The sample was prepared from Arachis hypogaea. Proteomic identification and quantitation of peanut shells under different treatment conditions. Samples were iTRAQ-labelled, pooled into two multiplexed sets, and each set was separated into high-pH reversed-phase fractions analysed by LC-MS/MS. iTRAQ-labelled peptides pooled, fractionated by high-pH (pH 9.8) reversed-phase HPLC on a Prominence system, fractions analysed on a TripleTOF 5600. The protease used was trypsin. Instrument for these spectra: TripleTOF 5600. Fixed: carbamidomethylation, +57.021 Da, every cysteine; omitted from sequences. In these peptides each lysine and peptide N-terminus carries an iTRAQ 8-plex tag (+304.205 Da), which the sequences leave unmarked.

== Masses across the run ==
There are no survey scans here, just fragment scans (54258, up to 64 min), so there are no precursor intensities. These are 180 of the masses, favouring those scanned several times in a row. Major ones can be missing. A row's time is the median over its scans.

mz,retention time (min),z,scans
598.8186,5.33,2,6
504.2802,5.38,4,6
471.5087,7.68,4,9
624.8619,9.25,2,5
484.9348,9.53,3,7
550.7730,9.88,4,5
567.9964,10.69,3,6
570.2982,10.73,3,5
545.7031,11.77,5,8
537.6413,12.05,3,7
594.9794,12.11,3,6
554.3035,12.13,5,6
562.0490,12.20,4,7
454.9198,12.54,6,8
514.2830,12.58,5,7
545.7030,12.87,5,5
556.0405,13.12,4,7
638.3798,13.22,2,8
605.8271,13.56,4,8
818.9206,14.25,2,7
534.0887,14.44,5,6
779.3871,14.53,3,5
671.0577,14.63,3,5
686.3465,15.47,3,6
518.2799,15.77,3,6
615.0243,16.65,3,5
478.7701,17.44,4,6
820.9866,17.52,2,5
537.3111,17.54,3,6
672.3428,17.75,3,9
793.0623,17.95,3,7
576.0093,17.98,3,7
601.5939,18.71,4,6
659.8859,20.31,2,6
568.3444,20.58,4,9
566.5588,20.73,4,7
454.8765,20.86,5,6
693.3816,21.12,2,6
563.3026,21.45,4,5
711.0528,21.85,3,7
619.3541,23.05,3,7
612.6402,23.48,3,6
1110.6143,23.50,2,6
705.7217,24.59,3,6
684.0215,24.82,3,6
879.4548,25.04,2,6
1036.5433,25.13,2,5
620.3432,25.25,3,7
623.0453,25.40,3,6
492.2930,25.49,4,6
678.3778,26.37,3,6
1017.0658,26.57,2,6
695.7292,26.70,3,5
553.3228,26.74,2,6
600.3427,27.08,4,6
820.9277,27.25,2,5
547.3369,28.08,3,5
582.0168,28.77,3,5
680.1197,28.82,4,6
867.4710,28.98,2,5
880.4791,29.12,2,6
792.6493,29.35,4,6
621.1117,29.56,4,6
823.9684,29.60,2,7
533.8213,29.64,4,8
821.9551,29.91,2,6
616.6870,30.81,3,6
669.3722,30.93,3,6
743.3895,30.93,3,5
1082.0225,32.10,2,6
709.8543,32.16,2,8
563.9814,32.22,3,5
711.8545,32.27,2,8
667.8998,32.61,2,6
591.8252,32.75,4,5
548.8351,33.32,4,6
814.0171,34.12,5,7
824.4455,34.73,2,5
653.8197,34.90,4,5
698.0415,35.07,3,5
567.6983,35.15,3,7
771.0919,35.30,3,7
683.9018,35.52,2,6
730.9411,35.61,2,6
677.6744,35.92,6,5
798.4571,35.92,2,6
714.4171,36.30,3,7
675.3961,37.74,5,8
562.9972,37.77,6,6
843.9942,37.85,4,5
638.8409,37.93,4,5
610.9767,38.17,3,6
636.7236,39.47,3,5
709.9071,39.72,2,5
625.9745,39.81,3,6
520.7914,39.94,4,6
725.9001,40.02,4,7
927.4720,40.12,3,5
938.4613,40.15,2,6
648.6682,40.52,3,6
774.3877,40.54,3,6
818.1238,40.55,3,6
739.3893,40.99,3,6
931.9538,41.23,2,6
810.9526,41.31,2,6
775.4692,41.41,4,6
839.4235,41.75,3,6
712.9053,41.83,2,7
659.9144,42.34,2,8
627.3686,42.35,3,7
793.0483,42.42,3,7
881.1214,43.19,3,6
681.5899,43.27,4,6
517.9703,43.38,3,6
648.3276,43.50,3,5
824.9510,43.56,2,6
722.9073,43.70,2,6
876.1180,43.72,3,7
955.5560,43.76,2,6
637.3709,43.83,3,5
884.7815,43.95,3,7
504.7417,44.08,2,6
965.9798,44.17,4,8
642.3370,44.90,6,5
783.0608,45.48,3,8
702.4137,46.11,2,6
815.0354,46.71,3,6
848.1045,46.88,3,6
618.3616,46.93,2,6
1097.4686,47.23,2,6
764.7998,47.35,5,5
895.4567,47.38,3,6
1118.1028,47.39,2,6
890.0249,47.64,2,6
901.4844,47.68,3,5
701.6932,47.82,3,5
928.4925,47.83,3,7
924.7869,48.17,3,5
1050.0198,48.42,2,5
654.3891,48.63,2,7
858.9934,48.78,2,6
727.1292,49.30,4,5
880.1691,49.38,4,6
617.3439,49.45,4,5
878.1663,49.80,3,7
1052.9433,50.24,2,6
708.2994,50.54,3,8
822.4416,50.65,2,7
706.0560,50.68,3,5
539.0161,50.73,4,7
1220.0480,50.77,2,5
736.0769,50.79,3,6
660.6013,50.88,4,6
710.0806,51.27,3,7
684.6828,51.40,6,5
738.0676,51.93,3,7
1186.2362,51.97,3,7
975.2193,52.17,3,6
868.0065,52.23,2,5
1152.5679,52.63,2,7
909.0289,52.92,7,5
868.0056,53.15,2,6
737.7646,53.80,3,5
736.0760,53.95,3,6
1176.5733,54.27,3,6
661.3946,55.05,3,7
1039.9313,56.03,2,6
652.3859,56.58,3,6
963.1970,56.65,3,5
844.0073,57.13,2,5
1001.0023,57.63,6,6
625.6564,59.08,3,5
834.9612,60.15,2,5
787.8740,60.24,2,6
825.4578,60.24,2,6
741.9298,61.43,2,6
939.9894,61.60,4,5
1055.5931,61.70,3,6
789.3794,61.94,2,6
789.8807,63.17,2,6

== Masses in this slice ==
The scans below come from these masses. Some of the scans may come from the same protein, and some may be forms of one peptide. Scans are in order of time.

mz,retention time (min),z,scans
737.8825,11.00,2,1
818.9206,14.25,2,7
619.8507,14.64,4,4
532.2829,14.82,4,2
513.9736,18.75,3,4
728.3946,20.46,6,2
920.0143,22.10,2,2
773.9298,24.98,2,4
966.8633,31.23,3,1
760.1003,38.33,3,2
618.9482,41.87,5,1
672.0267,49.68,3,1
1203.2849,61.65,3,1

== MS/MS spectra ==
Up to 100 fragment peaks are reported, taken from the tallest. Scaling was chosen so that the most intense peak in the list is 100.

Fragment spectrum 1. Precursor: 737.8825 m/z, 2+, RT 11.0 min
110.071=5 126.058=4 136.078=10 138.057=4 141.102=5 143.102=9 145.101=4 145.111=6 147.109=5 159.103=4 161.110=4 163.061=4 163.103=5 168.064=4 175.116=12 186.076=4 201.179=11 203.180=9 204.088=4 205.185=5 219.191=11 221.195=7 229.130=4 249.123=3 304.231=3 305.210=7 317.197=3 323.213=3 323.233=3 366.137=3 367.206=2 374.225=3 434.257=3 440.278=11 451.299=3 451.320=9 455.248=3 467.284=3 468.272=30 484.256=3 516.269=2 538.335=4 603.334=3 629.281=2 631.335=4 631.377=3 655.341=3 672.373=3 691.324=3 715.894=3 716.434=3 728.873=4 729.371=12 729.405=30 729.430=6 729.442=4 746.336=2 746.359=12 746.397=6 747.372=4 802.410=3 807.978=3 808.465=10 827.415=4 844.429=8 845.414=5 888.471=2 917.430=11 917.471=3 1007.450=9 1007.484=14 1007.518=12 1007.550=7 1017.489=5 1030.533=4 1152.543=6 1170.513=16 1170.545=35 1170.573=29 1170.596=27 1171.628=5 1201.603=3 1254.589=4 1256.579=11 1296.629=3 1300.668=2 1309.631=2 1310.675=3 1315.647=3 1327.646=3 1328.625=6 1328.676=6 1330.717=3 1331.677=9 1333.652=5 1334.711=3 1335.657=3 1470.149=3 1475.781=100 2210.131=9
Fragment ions: 136.078 (immonium Y); 175.116 (y1); 229.130 (y2-NH3); 305.210 (intact tag); 317.197 (y3); 440.278 (a1); 468.272 (b1); 603.334 (a2); 631.335 (b2); 655.341 (y6-NH3); 672.373 (y6); 728.873 (parent-H2O++); 729.371 (parent-NH3++); 729.405 (y7); 746.359 (b3); 827.415 (y8-NH3); 844.429 (y8); 917.430 (b5); 1007.484 (y9); 1030.533 (b6); 1300.668 (b9)
Match: YYDGNLQAAR - near certain
Source protein: RING-type domain-containing protein (Ahy_B10g106212, A0A444XA30)

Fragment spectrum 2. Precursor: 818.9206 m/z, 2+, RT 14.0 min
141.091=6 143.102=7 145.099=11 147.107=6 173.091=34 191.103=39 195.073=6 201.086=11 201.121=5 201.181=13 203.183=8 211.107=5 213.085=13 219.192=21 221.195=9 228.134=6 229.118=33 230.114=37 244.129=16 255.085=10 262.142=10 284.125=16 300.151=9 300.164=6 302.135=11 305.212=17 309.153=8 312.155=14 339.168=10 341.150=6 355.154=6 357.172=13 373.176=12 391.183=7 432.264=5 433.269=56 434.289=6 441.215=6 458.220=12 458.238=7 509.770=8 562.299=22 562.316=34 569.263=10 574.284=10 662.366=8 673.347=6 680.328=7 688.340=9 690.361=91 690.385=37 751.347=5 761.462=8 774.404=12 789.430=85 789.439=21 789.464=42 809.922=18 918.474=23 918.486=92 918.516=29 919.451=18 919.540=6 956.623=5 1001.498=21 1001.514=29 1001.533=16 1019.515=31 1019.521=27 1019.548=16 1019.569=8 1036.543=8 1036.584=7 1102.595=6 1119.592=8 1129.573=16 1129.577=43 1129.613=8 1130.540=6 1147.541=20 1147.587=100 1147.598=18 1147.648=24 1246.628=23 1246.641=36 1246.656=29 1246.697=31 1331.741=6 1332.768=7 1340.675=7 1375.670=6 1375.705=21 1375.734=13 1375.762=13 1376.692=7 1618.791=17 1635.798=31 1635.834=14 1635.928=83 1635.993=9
Fragment ions: 173.091 (y2-H2O); 191.103 (y2); 244.129 (y3-H2O); 262.142 (y3); 284.125 (int EAT-H2O); 302.135 (int EAT); 305.212 (intact tag); 373.176 (y4-H2O); 391.183 (y4); 433.269 (b1); 562.316 (b2); 662.366 (a3); 673.347 (b3-NH3); 690.361 (b3); 789.439 (b4); 809.922 (parent-H2O++); 918.486 (b5); 1001.514 (b6-H2O); 1019.521 (b6); 1119.592 (a7); 1129.577 (b7-H2O); 1147.587 (b7); 1246.656 (b8); 1375.705 (b9)
Match: QEQVETQVEATA - near certain
Source protein: RING-type domain-containing protein (Ahy_B10g106212, A0A444XA30)

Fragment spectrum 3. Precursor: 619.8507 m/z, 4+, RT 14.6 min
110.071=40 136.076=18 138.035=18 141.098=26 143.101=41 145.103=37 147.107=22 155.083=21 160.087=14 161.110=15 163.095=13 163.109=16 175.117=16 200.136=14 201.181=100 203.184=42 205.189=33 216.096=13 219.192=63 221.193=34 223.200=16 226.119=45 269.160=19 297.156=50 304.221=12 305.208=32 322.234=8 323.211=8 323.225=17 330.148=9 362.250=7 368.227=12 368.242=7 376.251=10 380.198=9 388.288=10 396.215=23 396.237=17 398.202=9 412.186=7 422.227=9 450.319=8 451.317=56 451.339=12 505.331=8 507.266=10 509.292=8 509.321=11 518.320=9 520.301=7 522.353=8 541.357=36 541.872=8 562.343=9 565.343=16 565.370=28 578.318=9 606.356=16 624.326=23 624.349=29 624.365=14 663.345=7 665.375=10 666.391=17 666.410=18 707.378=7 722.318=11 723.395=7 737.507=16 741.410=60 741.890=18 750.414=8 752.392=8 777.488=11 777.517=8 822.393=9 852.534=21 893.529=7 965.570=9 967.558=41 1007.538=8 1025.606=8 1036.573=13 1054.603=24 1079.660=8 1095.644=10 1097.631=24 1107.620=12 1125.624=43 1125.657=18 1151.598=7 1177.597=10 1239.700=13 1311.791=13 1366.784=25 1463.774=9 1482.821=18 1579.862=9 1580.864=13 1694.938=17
Fragment ions: 451.317 (y1); 565.370 (y2); 666.410 (y3); 737.507 (b1); 741.410 (b8++); 852.534 (b2); 893.529 (y5); 967.558 (b3); 1036.573 (b4-H2O); 1054.603 (b4); 1097.631 (a5); 1107.620 (y7); 1125.624 (b5); 1366.784 (b7); 1463.774 (b8-H2O); 1580.864 (b9); 1694.938 (b10)
Match: KDDSALQDVNLTNK isolated at M+3 - toss-up; alternatively KDDSALQDVN(+0.98)LTNK isolated at M+2 - long shot; alternatively KDDSALQ(+0.98)DVNLTNK isolated at M+2 - long shot
Either deamidation, or the instrument picked a heavier isotope.
Source protein: Uncharacterized protein (Ahy_A09g045038, A0A445BLD8)

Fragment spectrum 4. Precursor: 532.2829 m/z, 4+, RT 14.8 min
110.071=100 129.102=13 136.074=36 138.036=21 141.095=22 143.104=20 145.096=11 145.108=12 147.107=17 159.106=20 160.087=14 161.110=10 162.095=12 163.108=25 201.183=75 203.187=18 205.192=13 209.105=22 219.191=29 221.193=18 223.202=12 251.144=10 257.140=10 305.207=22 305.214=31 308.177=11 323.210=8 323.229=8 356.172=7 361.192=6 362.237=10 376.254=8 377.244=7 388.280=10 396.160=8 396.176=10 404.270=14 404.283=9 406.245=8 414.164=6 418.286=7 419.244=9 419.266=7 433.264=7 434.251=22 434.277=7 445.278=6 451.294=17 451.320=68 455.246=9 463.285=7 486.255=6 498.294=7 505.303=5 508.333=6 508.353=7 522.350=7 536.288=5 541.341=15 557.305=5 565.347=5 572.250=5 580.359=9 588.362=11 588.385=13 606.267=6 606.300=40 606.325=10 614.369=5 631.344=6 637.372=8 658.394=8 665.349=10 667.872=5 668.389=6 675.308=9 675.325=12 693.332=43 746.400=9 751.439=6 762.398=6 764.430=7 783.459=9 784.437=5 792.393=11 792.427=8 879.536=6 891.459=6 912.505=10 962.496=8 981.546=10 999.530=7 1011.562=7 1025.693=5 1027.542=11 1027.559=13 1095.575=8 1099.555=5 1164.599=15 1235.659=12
Fragment ions: 110.071 (immonium H); 136.074 (immonium Y); 356.172 (int AHF); 434.251 (b1); 451.320 (y1); 463.285 (a2); 588.385 (y2); 606.300 (b3); 667.872 (y8++); 675.325 (b4-H2O); 693.332 (b4); 751.439 (y3); 792.393 (b5); 891.459 (b6); 962.496 (b7); 1027.559 (y5); 1099.555 (b8); 1164.599 (y6); 1235.659 (y7)
Match: EGDSVVAHFEYHK - near certain
Source protein: Histone-binding protein RBBP4-like N-terminal domain-containing protein (Ahy_B02g057506, A0A445ACE3)

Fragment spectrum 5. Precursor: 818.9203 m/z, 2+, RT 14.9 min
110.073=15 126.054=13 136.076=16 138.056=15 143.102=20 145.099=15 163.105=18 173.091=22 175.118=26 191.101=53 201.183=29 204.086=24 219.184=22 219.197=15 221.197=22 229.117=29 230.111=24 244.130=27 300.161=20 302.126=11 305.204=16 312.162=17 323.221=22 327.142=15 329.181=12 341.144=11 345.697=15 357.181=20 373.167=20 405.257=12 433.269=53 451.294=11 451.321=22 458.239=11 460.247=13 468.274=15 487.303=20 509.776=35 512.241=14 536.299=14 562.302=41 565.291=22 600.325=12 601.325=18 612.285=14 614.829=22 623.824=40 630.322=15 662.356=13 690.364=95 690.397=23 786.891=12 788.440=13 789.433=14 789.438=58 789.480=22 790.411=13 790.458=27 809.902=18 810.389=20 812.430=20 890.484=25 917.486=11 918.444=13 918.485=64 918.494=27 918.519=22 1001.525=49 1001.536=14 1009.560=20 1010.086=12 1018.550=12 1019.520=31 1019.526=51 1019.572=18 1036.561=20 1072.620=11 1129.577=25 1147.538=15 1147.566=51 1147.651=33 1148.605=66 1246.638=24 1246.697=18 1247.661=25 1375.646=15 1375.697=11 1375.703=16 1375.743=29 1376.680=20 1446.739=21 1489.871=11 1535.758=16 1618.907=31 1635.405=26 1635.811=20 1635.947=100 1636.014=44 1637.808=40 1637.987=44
The same precursor as scan 2. Shared peaks include scan 2's b1, b3, b4, b5, b6, b8, b9 and y2.
Fragment ions: 173.091 (y2-H2O); 191.101 (y2); 244.130 (y3-H2O); 329.181 (int TQV); 373.167 (y4-H2O); 433.269 (b1); 690.364 (b3); 789.438 (b4); 809.902 (parent-H2O++); 890.484 (a5); 918.485 (b5); 1001.525 (b6-H2O); 1019.526 (b6); 1129.577 (b7-H2O); 1246.638 (b8); 1375.703 (b9); 1446.739 (b10)
Match: QEQVETQVEATA - near certain
Source protein: RING-type domain-containing protein (Ahy_B10g106212, A0A444XA30)

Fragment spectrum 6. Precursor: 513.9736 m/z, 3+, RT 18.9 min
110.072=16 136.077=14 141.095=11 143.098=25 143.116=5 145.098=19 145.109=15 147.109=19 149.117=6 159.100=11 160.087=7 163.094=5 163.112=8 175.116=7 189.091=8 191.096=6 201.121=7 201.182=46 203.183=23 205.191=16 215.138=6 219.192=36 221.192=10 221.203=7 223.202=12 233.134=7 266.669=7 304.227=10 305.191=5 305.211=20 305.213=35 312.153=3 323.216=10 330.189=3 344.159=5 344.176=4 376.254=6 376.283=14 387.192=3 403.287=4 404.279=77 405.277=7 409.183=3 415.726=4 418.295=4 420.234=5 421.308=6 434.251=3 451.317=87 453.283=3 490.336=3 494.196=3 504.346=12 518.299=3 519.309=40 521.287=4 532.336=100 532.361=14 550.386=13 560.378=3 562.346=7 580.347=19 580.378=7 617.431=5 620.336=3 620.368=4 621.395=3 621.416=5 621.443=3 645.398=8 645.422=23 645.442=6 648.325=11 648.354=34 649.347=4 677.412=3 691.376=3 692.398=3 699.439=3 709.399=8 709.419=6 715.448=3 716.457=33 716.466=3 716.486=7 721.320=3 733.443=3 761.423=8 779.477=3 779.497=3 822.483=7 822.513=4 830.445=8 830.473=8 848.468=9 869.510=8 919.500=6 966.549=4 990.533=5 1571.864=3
Fragment ions: 305.213 (intact tag); 376.283 (a1); 404.279 (b1); 451.317 (y1); 519.309 (b2); 550.386 (y2); 620.368 (a3); 621.416 (y3); 648.354 (b3); 733.443 (a4); 761.423 (b4); 779.497 (y5); 830.445 (b5-H2O); 848.468 (b5); 919.500 (b6); 990.533 (b7)
Match: VDEISAAVK - near certain
Source protein: Uncharacterized protein (Ahy_A09g045038, A0A445BLD8)

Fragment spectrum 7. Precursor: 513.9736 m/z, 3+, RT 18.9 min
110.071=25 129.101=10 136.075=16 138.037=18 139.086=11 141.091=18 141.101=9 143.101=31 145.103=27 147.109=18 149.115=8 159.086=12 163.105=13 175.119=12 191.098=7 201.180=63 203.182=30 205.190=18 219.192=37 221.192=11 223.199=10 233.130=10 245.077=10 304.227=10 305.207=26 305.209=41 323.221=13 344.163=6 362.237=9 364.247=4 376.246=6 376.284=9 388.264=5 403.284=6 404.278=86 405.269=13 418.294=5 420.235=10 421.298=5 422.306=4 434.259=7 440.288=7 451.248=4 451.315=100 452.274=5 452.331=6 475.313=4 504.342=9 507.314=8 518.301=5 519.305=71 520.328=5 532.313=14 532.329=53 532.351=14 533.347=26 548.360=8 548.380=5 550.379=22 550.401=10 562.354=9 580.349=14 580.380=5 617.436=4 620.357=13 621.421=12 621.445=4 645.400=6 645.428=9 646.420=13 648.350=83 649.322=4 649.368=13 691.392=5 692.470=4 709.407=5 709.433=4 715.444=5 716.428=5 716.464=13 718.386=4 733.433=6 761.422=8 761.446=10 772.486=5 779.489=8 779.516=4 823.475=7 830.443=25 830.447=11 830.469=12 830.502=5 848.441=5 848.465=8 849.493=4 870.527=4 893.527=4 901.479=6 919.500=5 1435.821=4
The same precursor as scan 6 and at about the same time. Recurring here: scan 6's b2, b3, b5, b6, y1, y2, y3 and y5.
Fragment ions: 305.209 (intact tag); 376.284 (a1); 404.278 (b1); 451.315 (y1); 519.305 (b2); 550.379 (y2); 620.357 (a3); 621.421 (y3); 648.350 (b3); 692.470 (y4); 733.433 (a4); 761.446 (b4); 779.489 (y5); 830.447 (b5-H2O); 848.465 (b5); 901.479 (b6-H2O); 919.500 (b6)
Match: VDEISAAVK - near certain
Source protein: Uncharacterized protein (Ahy_A09g045038, A0A445BLD8)

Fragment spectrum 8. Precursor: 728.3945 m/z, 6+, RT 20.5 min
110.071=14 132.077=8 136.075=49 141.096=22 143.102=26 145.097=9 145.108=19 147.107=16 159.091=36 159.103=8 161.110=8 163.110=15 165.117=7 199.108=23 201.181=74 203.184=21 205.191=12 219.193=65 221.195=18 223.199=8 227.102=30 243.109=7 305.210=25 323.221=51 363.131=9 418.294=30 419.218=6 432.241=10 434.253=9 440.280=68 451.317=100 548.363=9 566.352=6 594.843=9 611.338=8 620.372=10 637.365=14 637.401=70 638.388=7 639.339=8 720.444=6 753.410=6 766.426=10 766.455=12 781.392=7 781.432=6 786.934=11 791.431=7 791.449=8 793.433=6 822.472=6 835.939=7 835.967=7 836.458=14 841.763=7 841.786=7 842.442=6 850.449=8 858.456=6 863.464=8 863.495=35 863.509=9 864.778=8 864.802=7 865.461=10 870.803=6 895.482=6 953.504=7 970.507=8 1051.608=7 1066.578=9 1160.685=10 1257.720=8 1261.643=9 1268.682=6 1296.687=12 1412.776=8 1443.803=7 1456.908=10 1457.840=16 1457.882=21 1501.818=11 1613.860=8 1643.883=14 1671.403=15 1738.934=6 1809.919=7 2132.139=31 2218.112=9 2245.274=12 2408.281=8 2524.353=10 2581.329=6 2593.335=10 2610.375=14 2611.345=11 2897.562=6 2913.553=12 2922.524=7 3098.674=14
Fragment ions: -
Match: not identified

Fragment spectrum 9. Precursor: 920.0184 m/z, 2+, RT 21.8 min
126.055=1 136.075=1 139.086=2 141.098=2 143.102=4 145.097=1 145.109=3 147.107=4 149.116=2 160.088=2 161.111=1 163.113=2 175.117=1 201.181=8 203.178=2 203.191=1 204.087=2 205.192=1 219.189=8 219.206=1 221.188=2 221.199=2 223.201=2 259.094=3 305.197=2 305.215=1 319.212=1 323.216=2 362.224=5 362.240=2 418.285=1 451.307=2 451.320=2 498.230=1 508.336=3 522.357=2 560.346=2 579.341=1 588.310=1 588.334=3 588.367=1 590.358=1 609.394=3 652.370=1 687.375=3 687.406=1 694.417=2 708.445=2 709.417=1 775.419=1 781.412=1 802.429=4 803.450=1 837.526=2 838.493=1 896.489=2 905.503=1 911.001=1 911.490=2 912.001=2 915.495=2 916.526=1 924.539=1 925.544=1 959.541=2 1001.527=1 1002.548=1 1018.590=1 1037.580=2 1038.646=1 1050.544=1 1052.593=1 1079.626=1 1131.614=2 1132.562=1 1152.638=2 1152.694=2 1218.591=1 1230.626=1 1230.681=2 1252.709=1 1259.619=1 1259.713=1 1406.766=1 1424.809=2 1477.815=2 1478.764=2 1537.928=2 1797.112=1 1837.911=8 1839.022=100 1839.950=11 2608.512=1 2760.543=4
Fragment ions: 305.215 (intact tag); 362.240 (b1); 451.320 (y1); 508.336 (y2); 560.346 (a3); 588.334 (b3); 609.394 (y3); 687.406 (b4); 708.445 (y4); 802.429 (b5); 911.001 (parent-H2O++); 911.490 (parent-NH3++); 915.495 (b6); 924.539 (y6); 1002.548 (b7); 1152.638 (y8); 1230.681 (b9); 1477.815 (y11)
Match: GPEVDLSEVTGK - very likely
Source protein: Signal recognition particle 9 kDa protein (Ahy_A02g008880, A0A445EFE7)

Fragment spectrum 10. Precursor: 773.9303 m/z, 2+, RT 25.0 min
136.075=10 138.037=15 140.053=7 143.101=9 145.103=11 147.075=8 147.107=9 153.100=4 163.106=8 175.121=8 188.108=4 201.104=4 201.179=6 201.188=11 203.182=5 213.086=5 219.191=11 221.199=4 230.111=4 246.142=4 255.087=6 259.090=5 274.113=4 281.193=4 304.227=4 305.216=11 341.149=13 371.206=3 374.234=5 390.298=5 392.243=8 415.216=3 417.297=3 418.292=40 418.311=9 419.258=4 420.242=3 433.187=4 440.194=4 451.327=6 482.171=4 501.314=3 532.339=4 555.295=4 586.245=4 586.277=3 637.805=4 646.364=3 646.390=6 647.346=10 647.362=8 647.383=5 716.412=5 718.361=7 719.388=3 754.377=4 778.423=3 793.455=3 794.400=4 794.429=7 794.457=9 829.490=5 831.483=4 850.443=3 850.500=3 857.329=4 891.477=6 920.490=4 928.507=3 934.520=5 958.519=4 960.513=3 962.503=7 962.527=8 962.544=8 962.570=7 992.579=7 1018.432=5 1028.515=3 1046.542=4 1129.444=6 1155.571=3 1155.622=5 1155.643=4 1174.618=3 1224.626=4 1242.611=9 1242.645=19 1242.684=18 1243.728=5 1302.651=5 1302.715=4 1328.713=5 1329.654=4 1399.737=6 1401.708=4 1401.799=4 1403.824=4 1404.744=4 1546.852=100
Fragment ions: 136.075 (immonium Y); 175.121 (y1); 371.206 (y3-NH3); 392.243 (b1); 501.314 (y4); 716.412 (y6); 718.361 (b3); 829.490 (y7); 1046.542 (b6); 1155.622 (y9); 1546.852 (parent)
Match: SYYLQSLNVR - very likely
Source protein: RING-type domain-containing protein (Ahy_B10g106212, A0A444XA30)

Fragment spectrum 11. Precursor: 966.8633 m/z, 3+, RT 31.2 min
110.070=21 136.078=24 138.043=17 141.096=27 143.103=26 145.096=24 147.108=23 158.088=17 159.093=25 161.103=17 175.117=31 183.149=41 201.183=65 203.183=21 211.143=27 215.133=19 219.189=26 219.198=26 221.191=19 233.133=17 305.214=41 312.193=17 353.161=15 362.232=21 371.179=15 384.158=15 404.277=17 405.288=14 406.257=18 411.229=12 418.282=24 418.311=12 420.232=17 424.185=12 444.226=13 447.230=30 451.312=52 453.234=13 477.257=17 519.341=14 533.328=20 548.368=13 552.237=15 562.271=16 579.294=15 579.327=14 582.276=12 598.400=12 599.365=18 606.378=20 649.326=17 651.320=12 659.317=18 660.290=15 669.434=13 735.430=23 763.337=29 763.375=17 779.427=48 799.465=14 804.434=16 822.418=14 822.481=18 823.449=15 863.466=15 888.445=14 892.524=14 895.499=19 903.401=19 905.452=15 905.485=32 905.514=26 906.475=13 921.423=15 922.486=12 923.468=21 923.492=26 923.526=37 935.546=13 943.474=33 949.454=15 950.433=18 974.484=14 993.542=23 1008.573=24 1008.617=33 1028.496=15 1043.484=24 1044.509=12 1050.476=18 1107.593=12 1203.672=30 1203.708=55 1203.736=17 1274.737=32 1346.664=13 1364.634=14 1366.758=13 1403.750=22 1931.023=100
Fragment ions: -
Match: no confident match

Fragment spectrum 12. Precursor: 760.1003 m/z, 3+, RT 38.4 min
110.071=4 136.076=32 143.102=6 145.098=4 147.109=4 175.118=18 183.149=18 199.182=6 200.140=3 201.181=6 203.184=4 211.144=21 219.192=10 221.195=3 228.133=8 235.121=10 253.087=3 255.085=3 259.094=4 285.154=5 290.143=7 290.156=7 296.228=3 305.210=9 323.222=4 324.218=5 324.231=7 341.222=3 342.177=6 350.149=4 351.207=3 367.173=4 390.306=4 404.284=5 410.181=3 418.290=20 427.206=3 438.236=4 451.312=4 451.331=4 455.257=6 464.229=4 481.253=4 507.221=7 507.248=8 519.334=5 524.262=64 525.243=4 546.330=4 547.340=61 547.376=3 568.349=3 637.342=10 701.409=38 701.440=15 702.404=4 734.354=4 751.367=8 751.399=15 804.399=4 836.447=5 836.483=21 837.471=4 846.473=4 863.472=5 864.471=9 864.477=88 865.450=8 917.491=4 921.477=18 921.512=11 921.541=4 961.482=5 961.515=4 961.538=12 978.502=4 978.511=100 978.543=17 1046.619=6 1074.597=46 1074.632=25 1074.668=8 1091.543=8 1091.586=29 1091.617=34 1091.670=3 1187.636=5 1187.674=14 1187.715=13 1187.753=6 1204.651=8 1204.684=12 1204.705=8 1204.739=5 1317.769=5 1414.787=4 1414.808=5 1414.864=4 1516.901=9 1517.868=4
Fragment ions: 110.071 (immonium H); 136.076 (immonium Y); 175.118 (y1); 183.149 (int PL-CO); 200.140 (int IN-CO); 211.144 (int PL); 228.133 (int IN); 235.121 (int PH); 285.154 (int GIN); 290.143 (y2); 324.231 (int PLI); 342.177 (int GGIN); 390.306 (a1); 410.181 (y3-NH3); 418.290 (b1); 427.206 (y3); 481.253 (y9-NH3++); 507.221 (y4-NH3); 519.334 (a2); 524.262 (y4); 547.340 (b2); 637.342 (y5); 701.409 (b4); 734.354 (y6-NH3); 751.399 (y6); 836.483 (a5); 846.473 (b5-H2O); 864.471 (y7); 864.477 (b5); 921.477 (y8); 961.482 (y9-NH3); 961.538 (b6); 978.511 (y9); 1046.619 (a7); 1074.597 (b7); 1091.586 (y10); 1187.636 (y11-NH3); 1187.715 (b8); 1204.684 (y11); 1317.769 (y12); 1414.808 (b11)
Match: LEPGYPLIIGGINIPHDR - near certain
Source protein: 2-C-methyl-D-erythritol 2,4-cyclodiphosphate synthase (Ahy_B05g078920, A0A444Z8G1)

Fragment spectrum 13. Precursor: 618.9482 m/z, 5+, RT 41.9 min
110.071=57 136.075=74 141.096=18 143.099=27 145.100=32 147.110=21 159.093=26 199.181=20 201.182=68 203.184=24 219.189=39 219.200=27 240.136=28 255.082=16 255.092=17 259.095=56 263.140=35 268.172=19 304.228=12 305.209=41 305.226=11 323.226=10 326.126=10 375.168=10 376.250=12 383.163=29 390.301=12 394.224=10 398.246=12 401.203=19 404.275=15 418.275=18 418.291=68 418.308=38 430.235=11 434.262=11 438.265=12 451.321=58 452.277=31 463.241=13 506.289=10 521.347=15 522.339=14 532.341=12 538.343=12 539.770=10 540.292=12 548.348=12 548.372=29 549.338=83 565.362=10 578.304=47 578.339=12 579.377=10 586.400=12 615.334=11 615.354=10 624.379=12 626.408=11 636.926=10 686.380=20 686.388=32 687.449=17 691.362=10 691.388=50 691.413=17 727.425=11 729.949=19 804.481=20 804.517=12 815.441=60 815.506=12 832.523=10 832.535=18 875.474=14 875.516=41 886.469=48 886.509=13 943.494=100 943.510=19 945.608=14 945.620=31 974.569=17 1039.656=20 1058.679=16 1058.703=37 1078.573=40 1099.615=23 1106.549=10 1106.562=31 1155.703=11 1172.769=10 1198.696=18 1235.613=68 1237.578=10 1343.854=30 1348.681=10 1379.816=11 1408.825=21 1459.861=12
Fragment ions: 110.071 (immonium H); 136.075 (immonium Y); 390.301 (a1); 401.203 (int LDAT); 418.291 (b1); 451.321 (y1); 463.241 (b6-H2O++); 521.347 (a2); 548.372 (y2); 549.338 (b2); 586.400 (y7++); 615.354 (parent-H2O^5); 636.926 (y8++); 686.388 (b3); 687.449 (y3-NH3); 729.949 (y10++); 815.441 (b4); 815.506 (y4-NH3); 832.535 (y4); 886.469 (b5); 943.494 (b6); 945.620 (y5); 1058.703 (y6); 1078.573 (a7); 1106.562 (b7); 1235.613 (b8); 1343.854 (y9); 1348.681 (b9)
Match: LMHEAGYEIGNLDATLILQRPK - near certain
Source protein: 2-C-methyl-D-erythritol 2,4-cyclodiphosphate synthase (Ahy_B05g078920, A0A444Z8G1)

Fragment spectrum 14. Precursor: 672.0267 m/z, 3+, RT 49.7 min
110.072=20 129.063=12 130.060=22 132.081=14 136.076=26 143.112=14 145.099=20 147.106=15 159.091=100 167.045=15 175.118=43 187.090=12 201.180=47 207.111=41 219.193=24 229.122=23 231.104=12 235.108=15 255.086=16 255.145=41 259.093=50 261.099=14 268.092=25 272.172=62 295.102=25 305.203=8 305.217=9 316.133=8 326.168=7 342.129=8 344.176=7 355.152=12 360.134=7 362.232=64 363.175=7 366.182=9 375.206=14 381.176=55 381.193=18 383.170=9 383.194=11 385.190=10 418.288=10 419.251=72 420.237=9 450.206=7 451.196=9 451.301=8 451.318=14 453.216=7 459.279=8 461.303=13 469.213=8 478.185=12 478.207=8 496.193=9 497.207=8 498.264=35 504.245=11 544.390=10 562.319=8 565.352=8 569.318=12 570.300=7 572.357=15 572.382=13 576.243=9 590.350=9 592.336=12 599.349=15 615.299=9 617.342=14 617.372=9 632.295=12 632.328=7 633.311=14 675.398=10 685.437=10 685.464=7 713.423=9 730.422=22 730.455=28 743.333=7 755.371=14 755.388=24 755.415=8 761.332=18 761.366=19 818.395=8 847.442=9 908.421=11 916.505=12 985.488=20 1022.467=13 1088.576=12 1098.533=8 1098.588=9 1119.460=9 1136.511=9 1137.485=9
Fragment ions: 159.091 (immonium W); 175.118 (y1); 255.145 (y2-NH3); 272.172 (y2); 419.251 (b1); 498.264 (y4); 599.349 (b3-H2O); 713.423 (b4-NH3); 755.388 (y6); 916.505 (b5); 985.488 (y8)
Match: NPTLWLTEWAPEPR - very likely; alternatively NPTIWLTEWAPEPR - long shot
Mass alone cannot separate the I and L versions.
Source protein: Uncharacterized protein (Ahy_A04g021575, A0A445DKV2)

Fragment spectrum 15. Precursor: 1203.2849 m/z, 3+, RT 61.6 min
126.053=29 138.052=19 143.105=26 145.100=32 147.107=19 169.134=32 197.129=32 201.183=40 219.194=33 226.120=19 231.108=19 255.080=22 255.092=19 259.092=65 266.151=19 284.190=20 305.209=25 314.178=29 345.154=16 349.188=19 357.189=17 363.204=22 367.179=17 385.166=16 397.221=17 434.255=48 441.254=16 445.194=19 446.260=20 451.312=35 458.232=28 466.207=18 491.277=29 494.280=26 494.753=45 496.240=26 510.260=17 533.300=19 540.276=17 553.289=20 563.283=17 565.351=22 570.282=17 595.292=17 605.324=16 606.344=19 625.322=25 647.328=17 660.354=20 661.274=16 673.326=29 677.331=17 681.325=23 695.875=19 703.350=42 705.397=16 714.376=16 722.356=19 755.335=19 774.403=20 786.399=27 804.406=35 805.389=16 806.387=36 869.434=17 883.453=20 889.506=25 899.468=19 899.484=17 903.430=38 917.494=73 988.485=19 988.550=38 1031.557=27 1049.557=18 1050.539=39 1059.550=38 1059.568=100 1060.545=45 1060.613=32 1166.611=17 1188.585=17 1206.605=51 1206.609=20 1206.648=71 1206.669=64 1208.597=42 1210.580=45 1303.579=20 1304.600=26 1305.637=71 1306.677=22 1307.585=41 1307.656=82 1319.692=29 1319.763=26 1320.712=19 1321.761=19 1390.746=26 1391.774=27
Fragment ions: -
Match: unknown

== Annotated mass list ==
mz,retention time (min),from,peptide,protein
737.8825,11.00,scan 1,YYDGNLQAAR,RING-type domain-containing protein (A0A444XA30)
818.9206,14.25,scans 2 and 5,QEQVETQVEATA,RING-type domain-containing protein (A0A444XA30)
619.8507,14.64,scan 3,KDDSALQDVNLTNK isolated at M+3 (uncertain),Uncharacterized protein (A0A445BLD8)
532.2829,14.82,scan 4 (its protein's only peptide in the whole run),EGDSVVAHFEYHK,Histone-binding protein RBBP4-like N-terminal domain-containing protein (A0A445ACE3) (rests on one peptide)
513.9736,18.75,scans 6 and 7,VDEISAAVK,Uncharacterized protein (A0A445BLD8)
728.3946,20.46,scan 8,unknown,-
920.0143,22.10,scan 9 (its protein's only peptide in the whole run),GPEVDLSEVTGK,Signal recognition particle 9 kDa protein (A0A445EFE7) (rests on one peptide)
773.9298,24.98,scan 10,SYYLQSLNVR,RING-type domain-containing protein (A0A444XA30)
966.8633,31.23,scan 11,unknown,-
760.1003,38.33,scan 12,LEPGYPLIIGGINIPHDR,"2-C-methyl-D-erythritol 2,4-cyclodiphosphate synthase (A0A444Z8G1)"
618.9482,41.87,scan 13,LMHEAGYEIGNLDATLILQRPK,"2-C-methyl-D-erythritol 2,4-cyclodiphosphate synthase (A0A444Z8G1)"
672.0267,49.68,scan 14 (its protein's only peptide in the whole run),NPTLWLTEWAPEPR,Uncharacterized protein (A0A445DKV2) (rests on one peptide)
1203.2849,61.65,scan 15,unknown,-

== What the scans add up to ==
- Scans 1, 2, 5 and 10: 3 peptides of RING-type domain-containing protein (Ahy_B10g106212, A0A444XA30). These scans cover residues 262-281 and 360-371 of its 371 residues.
- Scans 3, 6 and 7: 2 peptides of Uncharacterized protein (Ahy_A09g045038, A0A445BLD8). These scans cover residues 100-113 and 664-672 of its 759 residues.
- Scans 12 and 13: 2 peptides of 2-C-methyl-D-erythritol 2,4-cyclodiphosphate synthase (Ahy_B05g078920, A0A444Z8G1). These scans cover residues 161-178 and 232-253 of its 405 residues.